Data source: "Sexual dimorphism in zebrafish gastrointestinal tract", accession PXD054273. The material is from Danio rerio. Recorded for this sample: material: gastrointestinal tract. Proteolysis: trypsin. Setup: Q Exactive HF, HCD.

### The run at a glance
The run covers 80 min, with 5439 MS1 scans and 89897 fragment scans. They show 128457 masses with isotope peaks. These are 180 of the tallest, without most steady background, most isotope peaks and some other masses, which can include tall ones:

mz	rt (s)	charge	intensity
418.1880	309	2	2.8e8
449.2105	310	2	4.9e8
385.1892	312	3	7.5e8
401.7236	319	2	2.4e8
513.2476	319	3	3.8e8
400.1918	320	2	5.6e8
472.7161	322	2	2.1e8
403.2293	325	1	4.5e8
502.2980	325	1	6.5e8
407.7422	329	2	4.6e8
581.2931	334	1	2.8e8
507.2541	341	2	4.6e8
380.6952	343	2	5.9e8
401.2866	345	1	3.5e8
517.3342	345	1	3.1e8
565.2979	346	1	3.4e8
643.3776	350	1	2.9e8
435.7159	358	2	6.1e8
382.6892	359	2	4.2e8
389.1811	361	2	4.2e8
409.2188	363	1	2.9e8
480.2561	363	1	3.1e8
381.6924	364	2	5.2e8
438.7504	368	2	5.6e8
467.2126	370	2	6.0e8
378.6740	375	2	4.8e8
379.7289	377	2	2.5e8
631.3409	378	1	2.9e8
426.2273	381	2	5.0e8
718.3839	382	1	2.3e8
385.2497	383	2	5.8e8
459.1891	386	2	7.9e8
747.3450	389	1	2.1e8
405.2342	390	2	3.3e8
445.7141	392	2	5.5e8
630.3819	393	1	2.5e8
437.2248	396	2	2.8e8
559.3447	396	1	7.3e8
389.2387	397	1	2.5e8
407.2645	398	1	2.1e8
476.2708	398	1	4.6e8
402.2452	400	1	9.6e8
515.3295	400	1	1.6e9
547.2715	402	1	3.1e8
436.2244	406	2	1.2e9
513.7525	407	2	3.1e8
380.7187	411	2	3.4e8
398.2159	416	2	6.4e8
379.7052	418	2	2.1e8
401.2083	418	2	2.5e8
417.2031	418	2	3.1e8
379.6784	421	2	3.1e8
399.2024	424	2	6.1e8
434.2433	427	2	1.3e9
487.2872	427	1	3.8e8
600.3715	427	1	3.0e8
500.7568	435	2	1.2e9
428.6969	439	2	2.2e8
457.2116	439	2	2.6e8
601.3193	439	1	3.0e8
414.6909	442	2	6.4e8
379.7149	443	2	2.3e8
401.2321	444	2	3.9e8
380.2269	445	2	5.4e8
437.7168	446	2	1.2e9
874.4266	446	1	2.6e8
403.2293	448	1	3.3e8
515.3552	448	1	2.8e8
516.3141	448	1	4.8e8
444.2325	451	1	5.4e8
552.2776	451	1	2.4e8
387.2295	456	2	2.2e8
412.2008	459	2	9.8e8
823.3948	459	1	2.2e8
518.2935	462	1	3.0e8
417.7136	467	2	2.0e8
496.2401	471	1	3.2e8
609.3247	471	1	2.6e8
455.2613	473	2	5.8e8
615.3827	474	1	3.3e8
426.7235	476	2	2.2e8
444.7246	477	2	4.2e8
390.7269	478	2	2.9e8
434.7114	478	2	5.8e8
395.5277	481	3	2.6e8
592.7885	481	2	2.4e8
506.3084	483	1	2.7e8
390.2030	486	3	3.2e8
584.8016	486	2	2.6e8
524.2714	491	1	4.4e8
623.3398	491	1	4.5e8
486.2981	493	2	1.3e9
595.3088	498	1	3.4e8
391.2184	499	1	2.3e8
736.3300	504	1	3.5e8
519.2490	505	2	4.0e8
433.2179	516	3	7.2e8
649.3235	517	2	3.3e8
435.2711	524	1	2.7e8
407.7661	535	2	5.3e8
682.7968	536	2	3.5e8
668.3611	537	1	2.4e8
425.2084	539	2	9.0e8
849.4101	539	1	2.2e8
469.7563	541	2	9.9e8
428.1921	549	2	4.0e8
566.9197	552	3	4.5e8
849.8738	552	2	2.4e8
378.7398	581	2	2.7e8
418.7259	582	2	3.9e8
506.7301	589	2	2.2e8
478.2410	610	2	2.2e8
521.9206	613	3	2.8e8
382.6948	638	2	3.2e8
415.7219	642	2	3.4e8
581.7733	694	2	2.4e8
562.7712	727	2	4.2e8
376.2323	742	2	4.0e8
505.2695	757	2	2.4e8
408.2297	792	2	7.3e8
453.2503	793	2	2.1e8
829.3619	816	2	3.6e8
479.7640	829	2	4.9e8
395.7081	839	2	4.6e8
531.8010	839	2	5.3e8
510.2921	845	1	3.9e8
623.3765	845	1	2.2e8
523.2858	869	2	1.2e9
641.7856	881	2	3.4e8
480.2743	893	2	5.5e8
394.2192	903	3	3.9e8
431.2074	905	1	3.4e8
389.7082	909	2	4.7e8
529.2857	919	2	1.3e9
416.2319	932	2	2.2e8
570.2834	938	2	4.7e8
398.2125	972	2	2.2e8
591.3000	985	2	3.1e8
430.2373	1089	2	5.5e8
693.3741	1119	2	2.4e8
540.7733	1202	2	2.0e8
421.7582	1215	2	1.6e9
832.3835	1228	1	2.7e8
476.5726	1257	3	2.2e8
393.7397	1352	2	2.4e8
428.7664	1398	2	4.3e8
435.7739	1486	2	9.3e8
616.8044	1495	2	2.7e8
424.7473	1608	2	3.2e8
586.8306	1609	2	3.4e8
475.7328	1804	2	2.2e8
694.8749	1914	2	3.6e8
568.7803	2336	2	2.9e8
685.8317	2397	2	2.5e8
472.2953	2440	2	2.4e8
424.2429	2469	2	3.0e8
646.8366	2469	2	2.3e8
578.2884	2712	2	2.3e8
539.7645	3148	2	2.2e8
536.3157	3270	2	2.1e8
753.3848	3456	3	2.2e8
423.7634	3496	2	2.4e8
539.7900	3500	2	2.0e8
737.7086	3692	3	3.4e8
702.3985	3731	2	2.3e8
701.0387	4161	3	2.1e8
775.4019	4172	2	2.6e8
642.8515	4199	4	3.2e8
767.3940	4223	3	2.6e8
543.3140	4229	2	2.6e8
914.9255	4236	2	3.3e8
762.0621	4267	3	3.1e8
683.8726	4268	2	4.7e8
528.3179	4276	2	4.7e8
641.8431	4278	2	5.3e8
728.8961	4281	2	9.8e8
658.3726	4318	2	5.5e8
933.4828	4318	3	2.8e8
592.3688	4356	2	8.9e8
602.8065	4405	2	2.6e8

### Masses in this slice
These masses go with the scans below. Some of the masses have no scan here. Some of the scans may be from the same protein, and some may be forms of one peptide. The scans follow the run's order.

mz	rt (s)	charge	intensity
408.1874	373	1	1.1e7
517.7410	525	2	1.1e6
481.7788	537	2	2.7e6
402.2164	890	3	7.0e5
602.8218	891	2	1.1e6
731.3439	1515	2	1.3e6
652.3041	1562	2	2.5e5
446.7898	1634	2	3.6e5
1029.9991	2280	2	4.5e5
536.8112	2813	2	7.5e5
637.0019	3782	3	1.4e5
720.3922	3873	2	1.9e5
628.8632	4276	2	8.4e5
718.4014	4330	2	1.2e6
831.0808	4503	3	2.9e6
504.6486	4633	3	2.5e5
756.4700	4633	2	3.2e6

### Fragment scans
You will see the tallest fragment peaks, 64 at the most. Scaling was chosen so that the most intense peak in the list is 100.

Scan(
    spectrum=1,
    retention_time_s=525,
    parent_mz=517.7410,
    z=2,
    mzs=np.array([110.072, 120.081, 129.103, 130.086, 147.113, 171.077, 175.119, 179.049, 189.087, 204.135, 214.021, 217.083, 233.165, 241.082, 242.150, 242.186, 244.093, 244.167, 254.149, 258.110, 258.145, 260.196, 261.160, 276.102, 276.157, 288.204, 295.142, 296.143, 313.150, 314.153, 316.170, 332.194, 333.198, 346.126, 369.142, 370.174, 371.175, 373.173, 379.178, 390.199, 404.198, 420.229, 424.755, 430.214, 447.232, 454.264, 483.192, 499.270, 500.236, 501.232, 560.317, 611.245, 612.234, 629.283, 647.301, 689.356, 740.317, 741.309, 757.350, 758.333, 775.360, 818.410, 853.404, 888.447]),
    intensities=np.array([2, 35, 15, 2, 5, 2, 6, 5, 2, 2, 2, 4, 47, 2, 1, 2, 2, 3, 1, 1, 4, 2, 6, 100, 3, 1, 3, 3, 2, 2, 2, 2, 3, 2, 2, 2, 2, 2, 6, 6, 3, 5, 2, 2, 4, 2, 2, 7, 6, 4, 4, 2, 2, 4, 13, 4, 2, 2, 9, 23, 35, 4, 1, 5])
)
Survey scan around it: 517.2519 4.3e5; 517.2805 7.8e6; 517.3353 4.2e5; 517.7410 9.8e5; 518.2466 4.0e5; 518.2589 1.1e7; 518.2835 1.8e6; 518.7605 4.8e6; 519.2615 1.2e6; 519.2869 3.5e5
Suggested sequence: TDEELSQGR - 70%
From: NAD-dependent malic enzyme, mitochondrial isoform X1 (me2, A0AC58JIG3), if the peptide is right
Identified fragments: 175.12 [y1] | 189.09 [a2] | 217.08 [b2] | 346.13 [b3] | 447.23 [y4] | 560.32 [y5] | 689.36 [y6] | 818.41 [y7]

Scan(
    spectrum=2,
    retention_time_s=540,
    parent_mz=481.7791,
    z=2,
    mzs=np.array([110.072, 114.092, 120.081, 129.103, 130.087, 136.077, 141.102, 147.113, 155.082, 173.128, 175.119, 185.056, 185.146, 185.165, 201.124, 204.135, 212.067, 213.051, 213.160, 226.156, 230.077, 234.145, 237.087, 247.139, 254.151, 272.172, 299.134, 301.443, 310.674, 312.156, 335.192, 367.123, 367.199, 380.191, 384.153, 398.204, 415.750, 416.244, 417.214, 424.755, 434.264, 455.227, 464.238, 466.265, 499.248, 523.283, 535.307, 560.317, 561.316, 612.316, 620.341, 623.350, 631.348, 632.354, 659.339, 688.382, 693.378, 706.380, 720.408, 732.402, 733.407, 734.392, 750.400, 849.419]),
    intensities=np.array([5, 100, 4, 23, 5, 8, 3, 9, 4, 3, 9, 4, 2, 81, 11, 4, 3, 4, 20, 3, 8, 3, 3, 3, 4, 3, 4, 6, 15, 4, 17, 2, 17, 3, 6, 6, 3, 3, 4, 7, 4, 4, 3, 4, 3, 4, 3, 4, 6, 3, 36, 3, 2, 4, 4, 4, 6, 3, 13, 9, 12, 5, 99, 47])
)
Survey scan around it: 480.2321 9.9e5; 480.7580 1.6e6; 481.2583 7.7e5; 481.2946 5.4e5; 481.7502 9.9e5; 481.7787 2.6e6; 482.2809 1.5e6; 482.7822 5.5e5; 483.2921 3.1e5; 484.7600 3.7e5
Suggested sequence: IVGGTTVTSK - 99%
From: Transmembrane protease serine 2 (tmprss2, Q5PRA6)
Identified fragments: 129.10 [y1-H2O] | 130.09 [y1-NH3] | 147.11 [y1] | 185.17 [a2] | 213.16 [b2] | 234.15 [y2] | 335.19 [y3] | 434.26 [y4] | 535.31 [y5] | 693.38 [y7] | 750.40 [y8]

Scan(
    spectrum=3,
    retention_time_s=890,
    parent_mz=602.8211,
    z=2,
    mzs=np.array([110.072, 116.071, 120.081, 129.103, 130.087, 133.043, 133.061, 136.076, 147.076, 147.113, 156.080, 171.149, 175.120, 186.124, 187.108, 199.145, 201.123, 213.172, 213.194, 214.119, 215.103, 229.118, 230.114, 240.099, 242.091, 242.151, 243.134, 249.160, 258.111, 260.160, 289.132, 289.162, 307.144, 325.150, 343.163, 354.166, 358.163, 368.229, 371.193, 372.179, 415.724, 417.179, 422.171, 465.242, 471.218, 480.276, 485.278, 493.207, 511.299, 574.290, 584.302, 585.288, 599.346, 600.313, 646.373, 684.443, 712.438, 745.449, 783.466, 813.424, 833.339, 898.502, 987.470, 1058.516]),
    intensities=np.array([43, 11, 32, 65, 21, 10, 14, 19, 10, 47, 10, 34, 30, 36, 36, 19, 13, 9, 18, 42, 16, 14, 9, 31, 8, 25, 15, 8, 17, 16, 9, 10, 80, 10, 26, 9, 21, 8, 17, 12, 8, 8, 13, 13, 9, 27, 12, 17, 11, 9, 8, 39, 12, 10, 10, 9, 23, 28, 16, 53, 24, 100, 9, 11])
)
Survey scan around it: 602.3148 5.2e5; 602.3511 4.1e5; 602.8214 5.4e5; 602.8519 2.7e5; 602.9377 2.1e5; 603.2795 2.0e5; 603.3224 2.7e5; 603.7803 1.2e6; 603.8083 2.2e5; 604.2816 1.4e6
Suggested sequence: IRDTIIADC[+57.0215]K - 98%
From: Syntaxin-binding protein 3 (stxbp3, Q6PD84)
Identified fragments: 129.10 [y1-H2O] | 130.09 [y1-NH3] | 133.04 [Imm-C(cam)] | 147.11 [y1] | 289.13 [y2-H2O] | 307.14 [y2] | 422.17 [y3] | 493.21 [y4] | 599.35 [b5] | 684.44 [a6] | 712.44 [b6] | 783.47 [b7] | 898.50 [b8] | 1058.52 [b9]

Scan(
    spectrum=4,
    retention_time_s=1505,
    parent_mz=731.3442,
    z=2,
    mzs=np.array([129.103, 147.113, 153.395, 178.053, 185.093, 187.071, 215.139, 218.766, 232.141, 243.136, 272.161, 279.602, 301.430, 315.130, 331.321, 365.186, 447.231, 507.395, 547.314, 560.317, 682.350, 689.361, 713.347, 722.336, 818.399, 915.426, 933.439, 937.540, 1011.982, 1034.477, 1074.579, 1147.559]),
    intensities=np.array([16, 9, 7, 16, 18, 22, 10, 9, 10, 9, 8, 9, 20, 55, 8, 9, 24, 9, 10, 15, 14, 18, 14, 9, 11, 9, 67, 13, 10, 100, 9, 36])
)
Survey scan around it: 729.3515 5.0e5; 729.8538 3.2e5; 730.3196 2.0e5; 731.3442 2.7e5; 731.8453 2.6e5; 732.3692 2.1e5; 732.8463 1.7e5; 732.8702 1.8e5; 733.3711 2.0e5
Suggested sequence: ADQLTDEELSQGR - 99%
From: NAD-dependent malic enzyme, mitochondrial isoform X1 (me2, A0AC58JIG3)
Identified fragments: 187.07 [b2] | 215.14 [int. LT] | 232.14 [y2] | 243.14 [int. EL] | 315.13 [b3] | 447.23 [y4] | 560.32 [y5] | 689.36 [y6] | 722.34 [precursor-H2O++] | 818.40 [y7] | 915.43 [y8-H2O] | 933.44 [y8] | 1034.48 [y9] | 1147.56 [y10]

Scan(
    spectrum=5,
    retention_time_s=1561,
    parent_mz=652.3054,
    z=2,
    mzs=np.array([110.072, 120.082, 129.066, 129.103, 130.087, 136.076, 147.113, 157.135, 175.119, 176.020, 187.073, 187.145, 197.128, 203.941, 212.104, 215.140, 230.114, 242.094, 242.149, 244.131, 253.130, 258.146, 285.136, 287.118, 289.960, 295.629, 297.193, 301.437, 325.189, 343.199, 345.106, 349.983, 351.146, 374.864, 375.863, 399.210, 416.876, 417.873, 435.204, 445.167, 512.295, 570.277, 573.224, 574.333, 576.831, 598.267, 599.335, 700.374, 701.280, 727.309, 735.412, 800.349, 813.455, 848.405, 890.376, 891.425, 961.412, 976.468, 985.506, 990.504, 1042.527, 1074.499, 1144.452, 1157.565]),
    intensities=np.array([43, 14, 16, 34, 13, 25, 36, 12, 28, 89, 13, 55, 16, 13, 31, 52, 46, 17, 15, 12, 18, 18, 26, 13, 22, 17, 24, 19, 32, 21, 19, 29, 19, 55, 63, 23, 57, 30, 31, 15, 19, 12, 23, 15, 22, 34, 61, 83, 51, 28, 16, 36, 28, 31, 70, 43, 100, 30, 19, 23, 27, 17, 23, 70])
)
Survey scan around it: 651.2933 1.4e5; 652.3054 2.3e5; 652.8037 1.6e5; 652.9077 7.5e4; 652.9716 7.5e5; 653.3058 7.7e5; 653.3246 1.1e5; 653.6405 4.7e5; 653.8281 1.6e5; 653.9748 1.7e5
Suggested sequence: GATLAYEYC[+57.0215]QK - 99%
From: L-2-hydroxyglutarate dehydrogenase, mitochondrial (l2hgdh, B8A6D3)
Identified fragments: 129.07 [b2] | 129.10 [y1-H2O] | 130.09 [y1-NH3] | 136.08 [Imm-Y] | 147.11 [y1] | 212.10 [b3-H2O] | 230.11 [b3] | 258.15 [y2-NH3] | 325.19 [b4-H2O] | 343.20 [b4] | 435.20 [y3] | 598.27 [y4] | 727.31 [y5] | 890.38 [y6] | 961.41 [y7] | 1074.50 [y8]

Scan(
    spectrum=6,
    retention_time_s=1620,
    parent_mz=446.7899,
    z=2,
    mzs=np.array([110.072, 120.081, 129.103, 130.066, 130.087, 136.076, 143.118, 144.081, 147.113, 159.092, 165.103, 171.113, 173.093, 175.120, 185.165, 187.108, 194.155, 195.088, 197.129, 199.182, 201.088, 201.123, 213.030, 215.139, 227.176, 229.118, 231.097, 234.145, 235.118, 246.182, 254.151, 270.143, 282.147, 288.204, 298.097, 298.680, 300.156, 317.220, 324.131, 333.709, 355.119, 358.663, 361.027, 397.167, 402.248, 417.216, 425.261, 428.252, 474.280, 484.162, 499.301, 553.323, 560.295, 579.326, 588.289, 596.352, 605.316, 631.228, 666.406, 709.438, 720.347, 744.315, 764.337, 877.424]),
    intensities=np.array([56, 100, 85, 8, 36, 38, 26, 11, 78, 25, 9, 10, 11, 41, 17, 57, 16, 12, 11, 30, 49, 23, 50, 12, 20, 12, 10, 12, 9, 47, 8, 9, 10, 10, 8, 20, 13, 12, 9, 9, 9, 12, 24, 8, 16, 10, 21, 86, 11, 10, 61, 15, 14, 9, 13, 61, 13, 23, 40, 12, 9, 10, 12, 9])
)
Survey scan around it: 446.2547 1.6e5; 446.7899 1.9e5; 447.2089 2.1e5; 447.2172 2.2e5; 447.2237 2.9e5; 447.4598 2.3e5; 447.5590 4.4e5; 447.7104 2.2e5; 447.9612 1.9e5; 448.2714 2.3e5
Suggested sequence: ILLQLHR - 45%
From: E3 ubiquitin-protein ligase rnf213-beta (rnf213b, A0A0R4I9Y1), if the peptide is right
Identified fragments: 110.07 [Imm-H] | 175.12 [y1] | 199.18 [a2] | 227.18 [b2] | 333.71 [y5++] | 425.26 [y3] | 553.32 [y4] | 666.41 [y5]
Likely co-fragmented peptide: FC[+57.0215]GHELPPNLR (3+, m/z 447.22): 288.20 [y2] | 402.25 [y3] | 499.30 [y4] | 596.35 [y5] | 631.23 [b5] | 709.44 [y6] | 744.32 [b6]

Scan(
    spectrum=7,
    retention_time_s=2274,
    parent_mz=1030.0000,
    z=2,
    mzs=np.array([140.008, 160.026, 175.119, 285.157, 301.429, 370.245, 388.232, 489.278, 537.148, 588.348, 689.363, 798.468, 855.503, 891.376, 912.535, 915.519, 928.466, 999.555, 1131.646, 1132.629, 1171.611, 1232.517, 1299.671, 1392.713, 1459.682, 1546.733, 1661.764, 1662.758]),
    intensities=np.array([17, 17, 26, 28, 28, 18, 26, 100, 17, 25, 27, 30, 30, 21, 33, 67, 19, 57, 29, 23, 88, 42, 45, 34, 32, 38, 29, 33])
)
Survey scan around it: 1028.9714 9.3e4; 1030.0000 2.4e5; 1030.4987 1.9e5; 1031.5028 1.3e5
Suggested sequence: LAGGVDSC[+57.0215]QGDSGGPLVTNVR - 99%
From: Transmembrane protease serine 2 (tmprss2, Q5PRA6)
Identified fragments: 175.12 [y1] | 285.16 [int. AGGV] | 388.23 [y3] | 489.28 [y4] | 588.35 [y5] | 855.50 [y8] | 912.54 [y9] | 999.56 [y10] | 1171.61 [y12] | 1299.67 [y13] | 1459.68 [y14] | 1546.73 [y15] | 1661.76 [y16] | 1662.76 [y16 isotope]

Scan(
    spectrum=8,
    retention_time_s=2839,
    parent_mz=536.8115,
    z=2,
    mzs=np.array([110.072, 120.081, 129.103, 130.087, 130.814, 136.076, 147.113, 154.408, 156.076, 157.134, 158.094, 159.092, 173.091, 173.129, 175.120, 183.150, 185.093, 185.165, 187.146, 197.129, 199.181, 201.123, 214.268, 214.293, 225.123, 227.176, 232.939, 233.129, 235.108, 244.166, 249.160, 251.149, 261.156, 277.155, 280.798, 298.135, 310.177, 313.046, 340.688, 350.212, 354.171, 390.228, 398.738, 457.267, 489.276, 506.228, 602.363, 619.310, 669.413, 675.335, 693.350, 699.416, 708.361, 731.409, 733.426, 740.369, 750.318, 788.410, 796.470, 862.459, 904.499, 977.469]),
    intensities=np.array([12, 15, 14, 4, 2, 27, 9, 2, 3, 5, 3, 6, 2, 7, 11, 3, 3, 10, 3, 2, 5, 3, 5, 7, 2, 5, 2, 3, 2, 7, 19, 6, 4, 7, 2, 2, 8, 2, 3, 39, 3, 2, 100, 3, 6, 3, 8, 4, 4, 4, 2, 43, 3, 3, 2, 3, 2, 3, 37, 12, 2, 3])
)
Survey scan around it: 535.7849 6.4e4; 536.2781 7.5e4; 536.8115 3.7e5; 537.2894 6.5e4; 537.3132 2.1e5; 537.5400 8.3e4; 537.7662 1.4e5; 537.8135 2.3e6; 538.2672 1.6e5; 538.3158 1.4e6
Suggested sequence: LYPPLSNIR - 99%
From: NAD-dependent malic enzyme, mitochondrial isoform X1 (me2, A0AC58JIG3)
Identified fragments: 136.08 [Imm-Y] | 158.09 [y1-NH3] | 173.13 [int. LS-CO] | 175.12 [y1] | 201.12 [int. LS] | 249.16 [a2] | 277.16 [b2] | 350.21 [y6++] | 390.23 [y7-NH3++] | 398.74 [y7++] | 489.28 [y4] | 602.36 [y5] | 699.42 [y6] | 796.47 [y7]

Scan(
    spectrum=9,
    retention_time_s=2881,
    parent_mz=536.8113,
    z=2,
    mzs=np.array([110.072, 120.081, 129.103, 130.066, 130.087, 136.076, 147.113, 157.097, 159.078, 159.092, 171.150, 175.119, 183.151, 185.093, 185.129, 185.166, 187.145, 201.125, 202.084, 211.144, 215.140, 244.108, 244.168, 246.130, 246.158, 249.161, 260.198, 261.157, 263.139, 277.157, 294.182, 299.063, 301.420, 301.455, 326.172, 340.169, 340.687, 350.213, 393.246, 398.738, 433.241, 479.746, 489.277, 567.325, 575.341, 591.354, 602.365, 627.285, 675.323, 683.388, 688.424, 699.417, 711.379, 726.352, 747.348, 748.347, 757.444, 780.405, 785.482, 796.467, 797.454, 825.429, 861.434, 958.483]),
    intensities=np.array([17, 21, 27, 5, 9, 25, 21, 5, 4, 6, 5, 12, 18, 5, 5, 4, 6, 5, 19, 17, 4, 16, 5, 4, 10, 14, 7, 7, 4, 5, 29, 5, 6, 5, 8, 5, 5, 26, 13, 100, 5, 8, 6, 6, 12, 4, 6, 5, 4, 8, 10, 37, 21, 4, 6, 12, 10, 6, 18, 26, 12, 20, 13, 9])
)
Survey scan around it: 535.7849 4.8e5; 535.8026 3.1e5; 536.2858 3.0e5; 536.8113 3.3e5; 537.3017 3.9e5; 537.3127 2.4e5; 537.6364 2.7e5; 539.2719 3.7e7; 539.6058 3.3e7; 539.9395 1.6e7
The same precursor as scan 8. Shared peaks include scan 8's b2, y1, y4, y5, y6, y6++, y7 and y7++.
Suggested sequence: LYPPLSNIR - 80%
From: NAD-dependent malic enzyme, mitochondrial isoform X1 (me2, A0AC58JIG3), if the peptide is right
Identified fragments: 136.08 [Imm-Y] | 175.12 [y1] | 249.16 [a2] | 277.16 [b2] | 350.21 [y6++] | 398.74 [y7++] | 489.28 [y4] | 602.37 [y5] | 699.42 [y6] | 796.47 [y7]

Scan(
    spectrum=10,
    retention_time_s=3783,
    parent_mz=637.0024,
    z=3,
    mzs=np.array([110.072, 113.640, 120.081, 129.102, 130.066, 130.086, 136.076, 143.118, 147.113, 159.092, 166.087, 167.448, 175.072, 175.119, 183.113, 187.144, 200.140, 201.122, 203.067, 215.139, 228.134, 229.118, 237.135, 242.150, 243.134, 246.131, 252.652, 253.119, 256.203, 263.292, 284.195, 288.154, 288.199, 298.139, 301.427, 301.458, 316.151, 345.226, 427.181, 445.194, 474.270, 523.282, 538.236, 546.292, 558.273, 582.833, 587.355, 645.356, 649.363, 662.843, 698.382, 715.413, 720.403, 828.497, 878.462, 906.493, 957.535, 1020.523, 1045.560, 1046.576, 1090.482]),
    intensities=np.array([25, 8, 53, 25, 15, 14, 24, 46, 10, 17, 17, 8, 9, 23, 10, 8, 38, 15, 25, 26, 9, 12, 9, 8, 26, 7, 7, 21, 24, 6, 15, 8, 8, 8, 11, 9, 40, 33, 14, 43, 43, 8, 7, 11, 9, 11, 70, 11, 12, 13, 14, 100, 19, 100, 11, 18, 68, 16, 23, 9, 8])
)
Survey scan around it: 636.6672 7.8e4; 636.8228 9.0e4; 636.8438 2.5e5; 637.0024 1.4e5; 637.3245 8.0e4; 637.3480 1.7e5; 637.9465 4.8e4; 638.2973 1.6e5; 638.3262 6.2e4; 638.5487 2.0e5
Suggested sequence: no reliable match
A peptide near this m/z would explain some peaks: SDLELQIEGLR (2+, m/z 636.84): 175.12 [y1] | 203.07 [b2] | 316.15 [b3] | 345.23 [y3] | 445.19 [b4] | 474.27 [y4] | 558.27 [b5] | 587.36 [y5] | 715.41 [y6] | 828.50 [y7] | 957.54 [y8]

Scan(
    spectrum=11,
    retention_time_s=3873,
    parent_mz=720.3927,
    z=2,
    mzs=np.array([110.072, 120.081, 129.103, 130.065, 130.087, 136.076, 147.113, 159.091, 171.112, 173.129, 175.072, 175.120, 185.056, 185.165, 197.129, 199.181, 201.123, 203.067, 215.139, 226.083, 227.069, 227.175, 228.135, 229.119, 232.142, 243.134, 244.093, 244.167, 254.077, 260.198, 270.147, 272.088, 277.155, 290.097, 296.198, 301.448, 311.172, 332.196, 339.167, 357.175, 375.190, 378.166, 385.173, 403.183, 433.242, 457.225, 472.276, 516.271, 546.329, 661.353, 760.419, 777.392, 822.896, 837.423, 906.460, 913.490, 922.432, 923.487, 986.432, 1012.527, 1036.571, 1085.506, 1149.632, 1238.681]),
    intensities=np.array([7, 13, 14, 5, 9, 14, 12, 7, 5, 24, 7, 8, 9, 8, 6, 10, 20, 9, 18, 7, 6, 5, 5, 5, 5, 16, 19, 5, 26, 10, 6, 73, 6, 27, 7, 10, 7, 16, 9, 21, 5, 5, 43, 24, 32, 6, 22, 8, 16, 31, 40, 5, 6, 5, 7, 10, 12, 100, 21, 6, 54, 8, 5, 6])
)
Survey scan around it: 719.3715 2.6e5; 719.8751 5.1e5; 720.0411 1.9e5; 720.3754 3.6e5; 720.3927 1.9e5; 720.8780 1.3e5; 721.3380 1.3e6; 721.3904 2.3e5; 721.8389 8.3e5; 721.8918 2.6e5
Suggested sequence: unassigned
A peptide near this m/z would explain some peaks: DSSLLYVDITGQK (2+, m/z 719.87): 147.11 [y1] | 203.07 [b2] | 290.10 [b3] | 332.20 [y3] | 403.18 [b4] | 433.24 [y4] | 661.35 [y6] | 760.42 [y7] | 923.49 [y8] | 1036.57 [y9]

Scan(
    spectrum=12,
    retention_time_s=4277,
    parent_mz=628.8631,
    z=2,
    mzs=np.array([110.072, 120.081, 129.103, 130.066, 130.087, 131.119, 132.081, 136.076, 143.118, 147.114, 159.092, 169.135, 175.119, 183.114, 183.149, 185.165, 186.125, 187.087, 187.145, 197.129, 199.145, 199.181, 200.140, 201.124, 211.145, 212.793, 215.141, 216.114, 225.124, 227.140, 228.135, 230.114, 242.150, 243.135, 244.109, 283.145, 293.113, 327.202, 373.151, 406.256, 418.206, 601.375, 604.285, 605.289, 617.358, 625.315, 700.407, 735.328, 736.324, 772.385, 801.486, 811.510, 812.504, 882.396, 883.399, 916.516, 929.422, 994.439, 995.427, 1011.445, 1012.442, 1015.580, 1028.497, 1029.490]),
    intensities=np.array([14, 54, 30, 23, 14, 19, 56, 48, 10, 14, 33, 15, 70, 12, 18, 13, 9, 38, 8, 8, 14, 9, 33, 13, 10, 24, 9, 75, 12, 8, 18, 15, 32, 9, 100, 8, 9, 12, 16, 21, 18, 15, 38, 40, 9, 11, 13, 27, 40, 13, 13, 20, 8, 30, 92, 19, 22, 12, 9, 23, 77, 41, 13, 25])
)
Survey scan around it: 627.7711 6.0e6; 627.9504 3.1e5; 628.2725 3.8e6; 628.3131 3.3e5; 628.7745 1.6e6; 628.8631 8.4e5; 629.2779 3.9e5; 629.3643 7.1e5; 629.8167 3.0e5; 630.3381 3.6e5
Suggested sequence: LQVDALLDTIR - 90%
From: Unconventional myosin-XVIIIa isoform X1 (myo18aa, A0AB32U2V6)
Identified fragments: 175.12 [y1] | 225.12 [b2-NH3] | 242.15 [b2] | 617.36 [y5] | 801.49 [y7] | 916.52 [y8] | 1015.58 [y9]

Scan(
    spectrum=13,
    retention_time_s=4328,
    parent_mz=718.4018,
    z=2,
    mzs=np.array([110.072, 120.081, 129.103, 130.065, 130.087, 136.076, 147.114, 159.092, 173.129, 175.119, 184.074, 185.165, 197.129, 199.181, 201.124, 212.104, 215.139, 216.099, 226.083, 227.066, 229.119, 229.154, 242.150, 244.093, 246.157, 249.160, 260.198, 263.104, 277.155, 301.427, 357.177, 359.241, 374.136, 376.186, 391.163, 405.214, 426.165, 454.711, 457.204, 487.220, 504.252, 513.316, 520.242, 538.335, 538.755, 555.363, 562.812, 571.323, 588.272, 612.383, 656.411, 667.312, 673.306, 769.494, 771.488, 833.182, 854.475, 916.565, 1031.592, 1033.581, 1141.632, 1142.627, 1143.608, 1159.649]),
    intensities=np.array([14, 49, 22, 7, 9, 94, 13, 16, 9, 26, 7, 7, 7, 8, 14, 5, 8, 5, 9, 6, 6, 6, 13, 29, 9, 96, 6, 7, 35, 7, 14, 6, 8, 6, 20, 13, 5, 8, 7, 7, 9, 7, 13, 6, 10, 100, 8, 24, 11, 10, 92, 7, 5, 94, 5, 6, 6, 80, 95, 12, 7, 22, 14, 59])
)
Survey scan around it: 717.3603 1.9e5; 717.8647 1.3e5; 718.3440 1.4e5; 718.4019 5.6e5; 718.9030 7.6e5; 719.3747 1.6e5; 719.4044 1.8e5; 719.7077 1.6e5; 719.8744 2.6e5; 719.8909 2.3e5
Suggested sequence: YLQDFLTPVLAR - 99%
From: E3 ubiquitin-protein ligase rnf213-beta (rnf213b, A0A0R4I9Y1)
Identified fragments: 120.08 [Imm-F] | 136.08 [Imm-Y] | 175.12 [y1] | 197.13 [int. PV] | 215.14 [int. LT] | 216.10 [int. QD-CO] | 242.15 [int. LQ] | 244.09 [int. QD] | 246.16 [y2] | 249.16 [a2] | 263.10 [int. DF] | 277.16 [b2] | 357.18 [int. LQD] | 359.24 [y3] | 376.19 [int. DFL] | 391.16 [int. QDF] | 405.21 [b3] | 520.24 [b4] | 538.34 [y5-NH3] | 555.36 [y5] | 571.32 [y10-H2O++] | 656.41 [y6] | 667.31 [b5] | 769.49 [y7] | 916.57 [y8] | 1031.59 [y9] | 1141.63 [y10-H2O] | 1142.63 [y10-NH3] | 1159.65 [y10]

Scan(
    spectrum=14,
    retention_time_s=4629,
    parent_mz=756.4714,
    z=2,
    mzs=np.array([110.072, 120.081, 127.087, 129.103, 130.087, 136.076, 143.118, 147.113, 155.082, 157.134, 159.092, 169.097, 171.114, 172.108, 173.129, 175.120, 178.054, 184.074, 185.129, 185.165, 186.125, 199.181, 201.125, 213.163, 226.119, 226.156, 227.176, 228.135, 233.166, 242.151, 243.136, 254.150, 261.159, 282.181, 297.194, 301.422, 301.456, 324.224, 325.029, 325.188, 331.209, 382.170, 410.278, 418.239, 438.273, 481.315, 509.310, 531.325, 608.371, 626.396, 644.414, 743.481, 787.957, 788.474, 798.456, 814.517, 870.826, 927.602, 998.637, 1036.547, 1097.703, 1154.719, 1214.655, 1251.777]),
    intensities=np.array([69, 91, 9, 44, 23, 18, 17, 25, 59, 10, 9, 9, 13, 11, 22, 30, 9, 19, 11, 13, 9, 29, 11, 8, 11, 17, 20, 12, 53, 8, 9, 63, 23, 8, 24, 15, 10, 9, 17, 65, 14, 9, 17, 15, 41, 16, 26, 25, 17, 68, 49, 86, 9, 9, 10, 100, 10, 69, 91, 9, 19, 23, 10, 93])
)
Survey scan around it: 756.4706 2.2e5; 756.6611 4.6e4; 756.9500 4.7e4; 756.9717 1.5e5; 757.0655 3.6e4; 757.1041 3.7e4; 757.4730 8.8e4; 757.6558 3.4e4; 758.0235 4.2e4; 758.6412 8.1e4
Suggested sequence: IFPGVALAVILSGVR - 99%
From: NAD-dependent malic enzyme, mitochondrial isoform X1 (me2, A0AC58JIG3)
Identified fragments: 120.08 [Imm-F] | 127.09 [int. PG-CO] | 143.12 [int. VA-CO] | 155.08 [int. PG] | 157.13 [int. AL-CO] | 171.11 [int. VA] | 173.13 [int. LS-CO] | 175.12 [y1] | 185.13 [int. AL] | 199.18 [int. IL-CO] | 201.13 [int. LS] | 227.18 [int. IL] | 228.14 [int. GVA] | 233.17 [a2] | 254.15 [int. PGV] | 261.16 [b2] | 325.19 [int. PGVA] | 331.21 [y3] | 418.24 [y4] | 438.27 [int. PGVAL] | 509.31 [int. PGVALA] | 531.33 [y5] | 626.40 [y13++] | 644.41 [y6] | 743.48 [y7] | 814.52 [y8] | 927.60 [y9] | 998.64 [y10] | 1097.70 [y11] | 1154.72 [y12] | 1251.78 [y13]

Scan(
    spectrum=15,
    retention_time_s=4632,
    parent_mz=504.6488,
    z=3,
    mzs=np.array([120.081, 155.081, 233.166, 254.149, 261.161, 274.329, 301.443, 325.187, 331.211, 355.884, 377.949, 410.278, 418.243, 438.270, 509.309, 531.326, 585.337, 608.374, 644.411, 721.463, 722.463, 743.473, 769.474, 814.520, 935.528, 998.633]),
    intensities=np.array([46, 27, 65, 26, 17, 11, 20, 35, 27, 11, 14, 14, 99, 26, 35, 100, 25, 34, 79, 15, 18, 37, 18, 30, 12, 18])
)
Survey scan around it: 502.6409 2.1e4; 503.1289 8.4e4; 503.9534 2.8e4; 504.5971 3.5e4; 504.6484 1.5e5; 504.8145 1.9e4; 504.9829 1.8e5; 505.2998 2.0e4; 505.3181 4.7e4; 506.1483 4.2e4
Same neutral mass as scan 14, at another charge and at about the same time. Shared peaks include scan 14's b2, y3, y4, y5, y6, y7, y8 and y10.
Suggested sequence: IFPGVALAVILSGVR - 99%
From: NAD-dependent malic enzyme, mitochondrial isoform X1 (me2, A0AC58JIG3)
Identified fragments: 120.08 [Imm-F] | 155.08 [int. PG] | 233.17 [a2] | 254.15 [int. PGV] | 261.16 [b2] | 325.19 [int. PGVA] | 331.21 [y3] | 418.24 [y4] | 438.27 [int. PGVAL] | 509.31 [int. PGVALA] | 531.33 [y5] | 585.34 [b6] | 644.41 [y6] | 743.47 [y7] | 769.47 [b8] | 814.52 [y8] | 998.63 [y10]

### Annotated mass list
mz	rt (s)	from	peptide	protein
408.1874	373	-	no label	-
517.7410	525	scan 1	TDEELSQGR (uncertain)	me2, if the peptide is right
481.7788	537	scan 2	IVGGTTVTSK	tmprss2
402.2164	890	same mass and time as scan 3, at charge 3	IRDTIIADC[+57.0215]K	stxbp3
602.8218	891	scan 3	IRDTIIADC[+57.0215]K	stxbp3
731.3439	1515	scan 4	ADQLTDEELSQGR	me2
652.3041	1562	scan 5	GATLAYEYC[+57.0215]QK	l2hgdh
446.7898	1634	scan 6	ILLQLHR (only a guess)	rnf213b, if the peptide is right
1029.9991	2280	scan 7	LAGGVDSC[+57.0215]QGDSGGPLVTNVR	tmprss2
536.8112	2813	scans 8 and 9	LYPPLSNIR	me2
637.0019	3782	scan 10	no label	-
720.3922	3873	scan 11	no label	-
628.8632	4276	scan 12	LQVDALLDTIR	myo18aa
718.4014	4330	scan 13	YLQDFLTPVLAR	rnf213b
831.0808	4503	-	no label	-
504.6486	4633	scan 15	IFPGVALAVILSGVR	me2
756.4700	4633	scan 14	IFPGVALAVILSGVR	me2

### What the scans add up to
- Scans 2 and 7: 2 peptides of Transmembrane protease serine 2 (tmprss2, Q5PRA6). These scans cover residues 252-261 and 425-445 of its 486 residues.
- Scans 4, 8, 14 and 15: 3 peptides of NAD-dependent malic enzyme, mitochondrial isoform X1 (me2, A0AC58JIG3). These scans cover residues 469-483 and 498-519 of its 581 residues. Scans 1 and 9 may belong here too.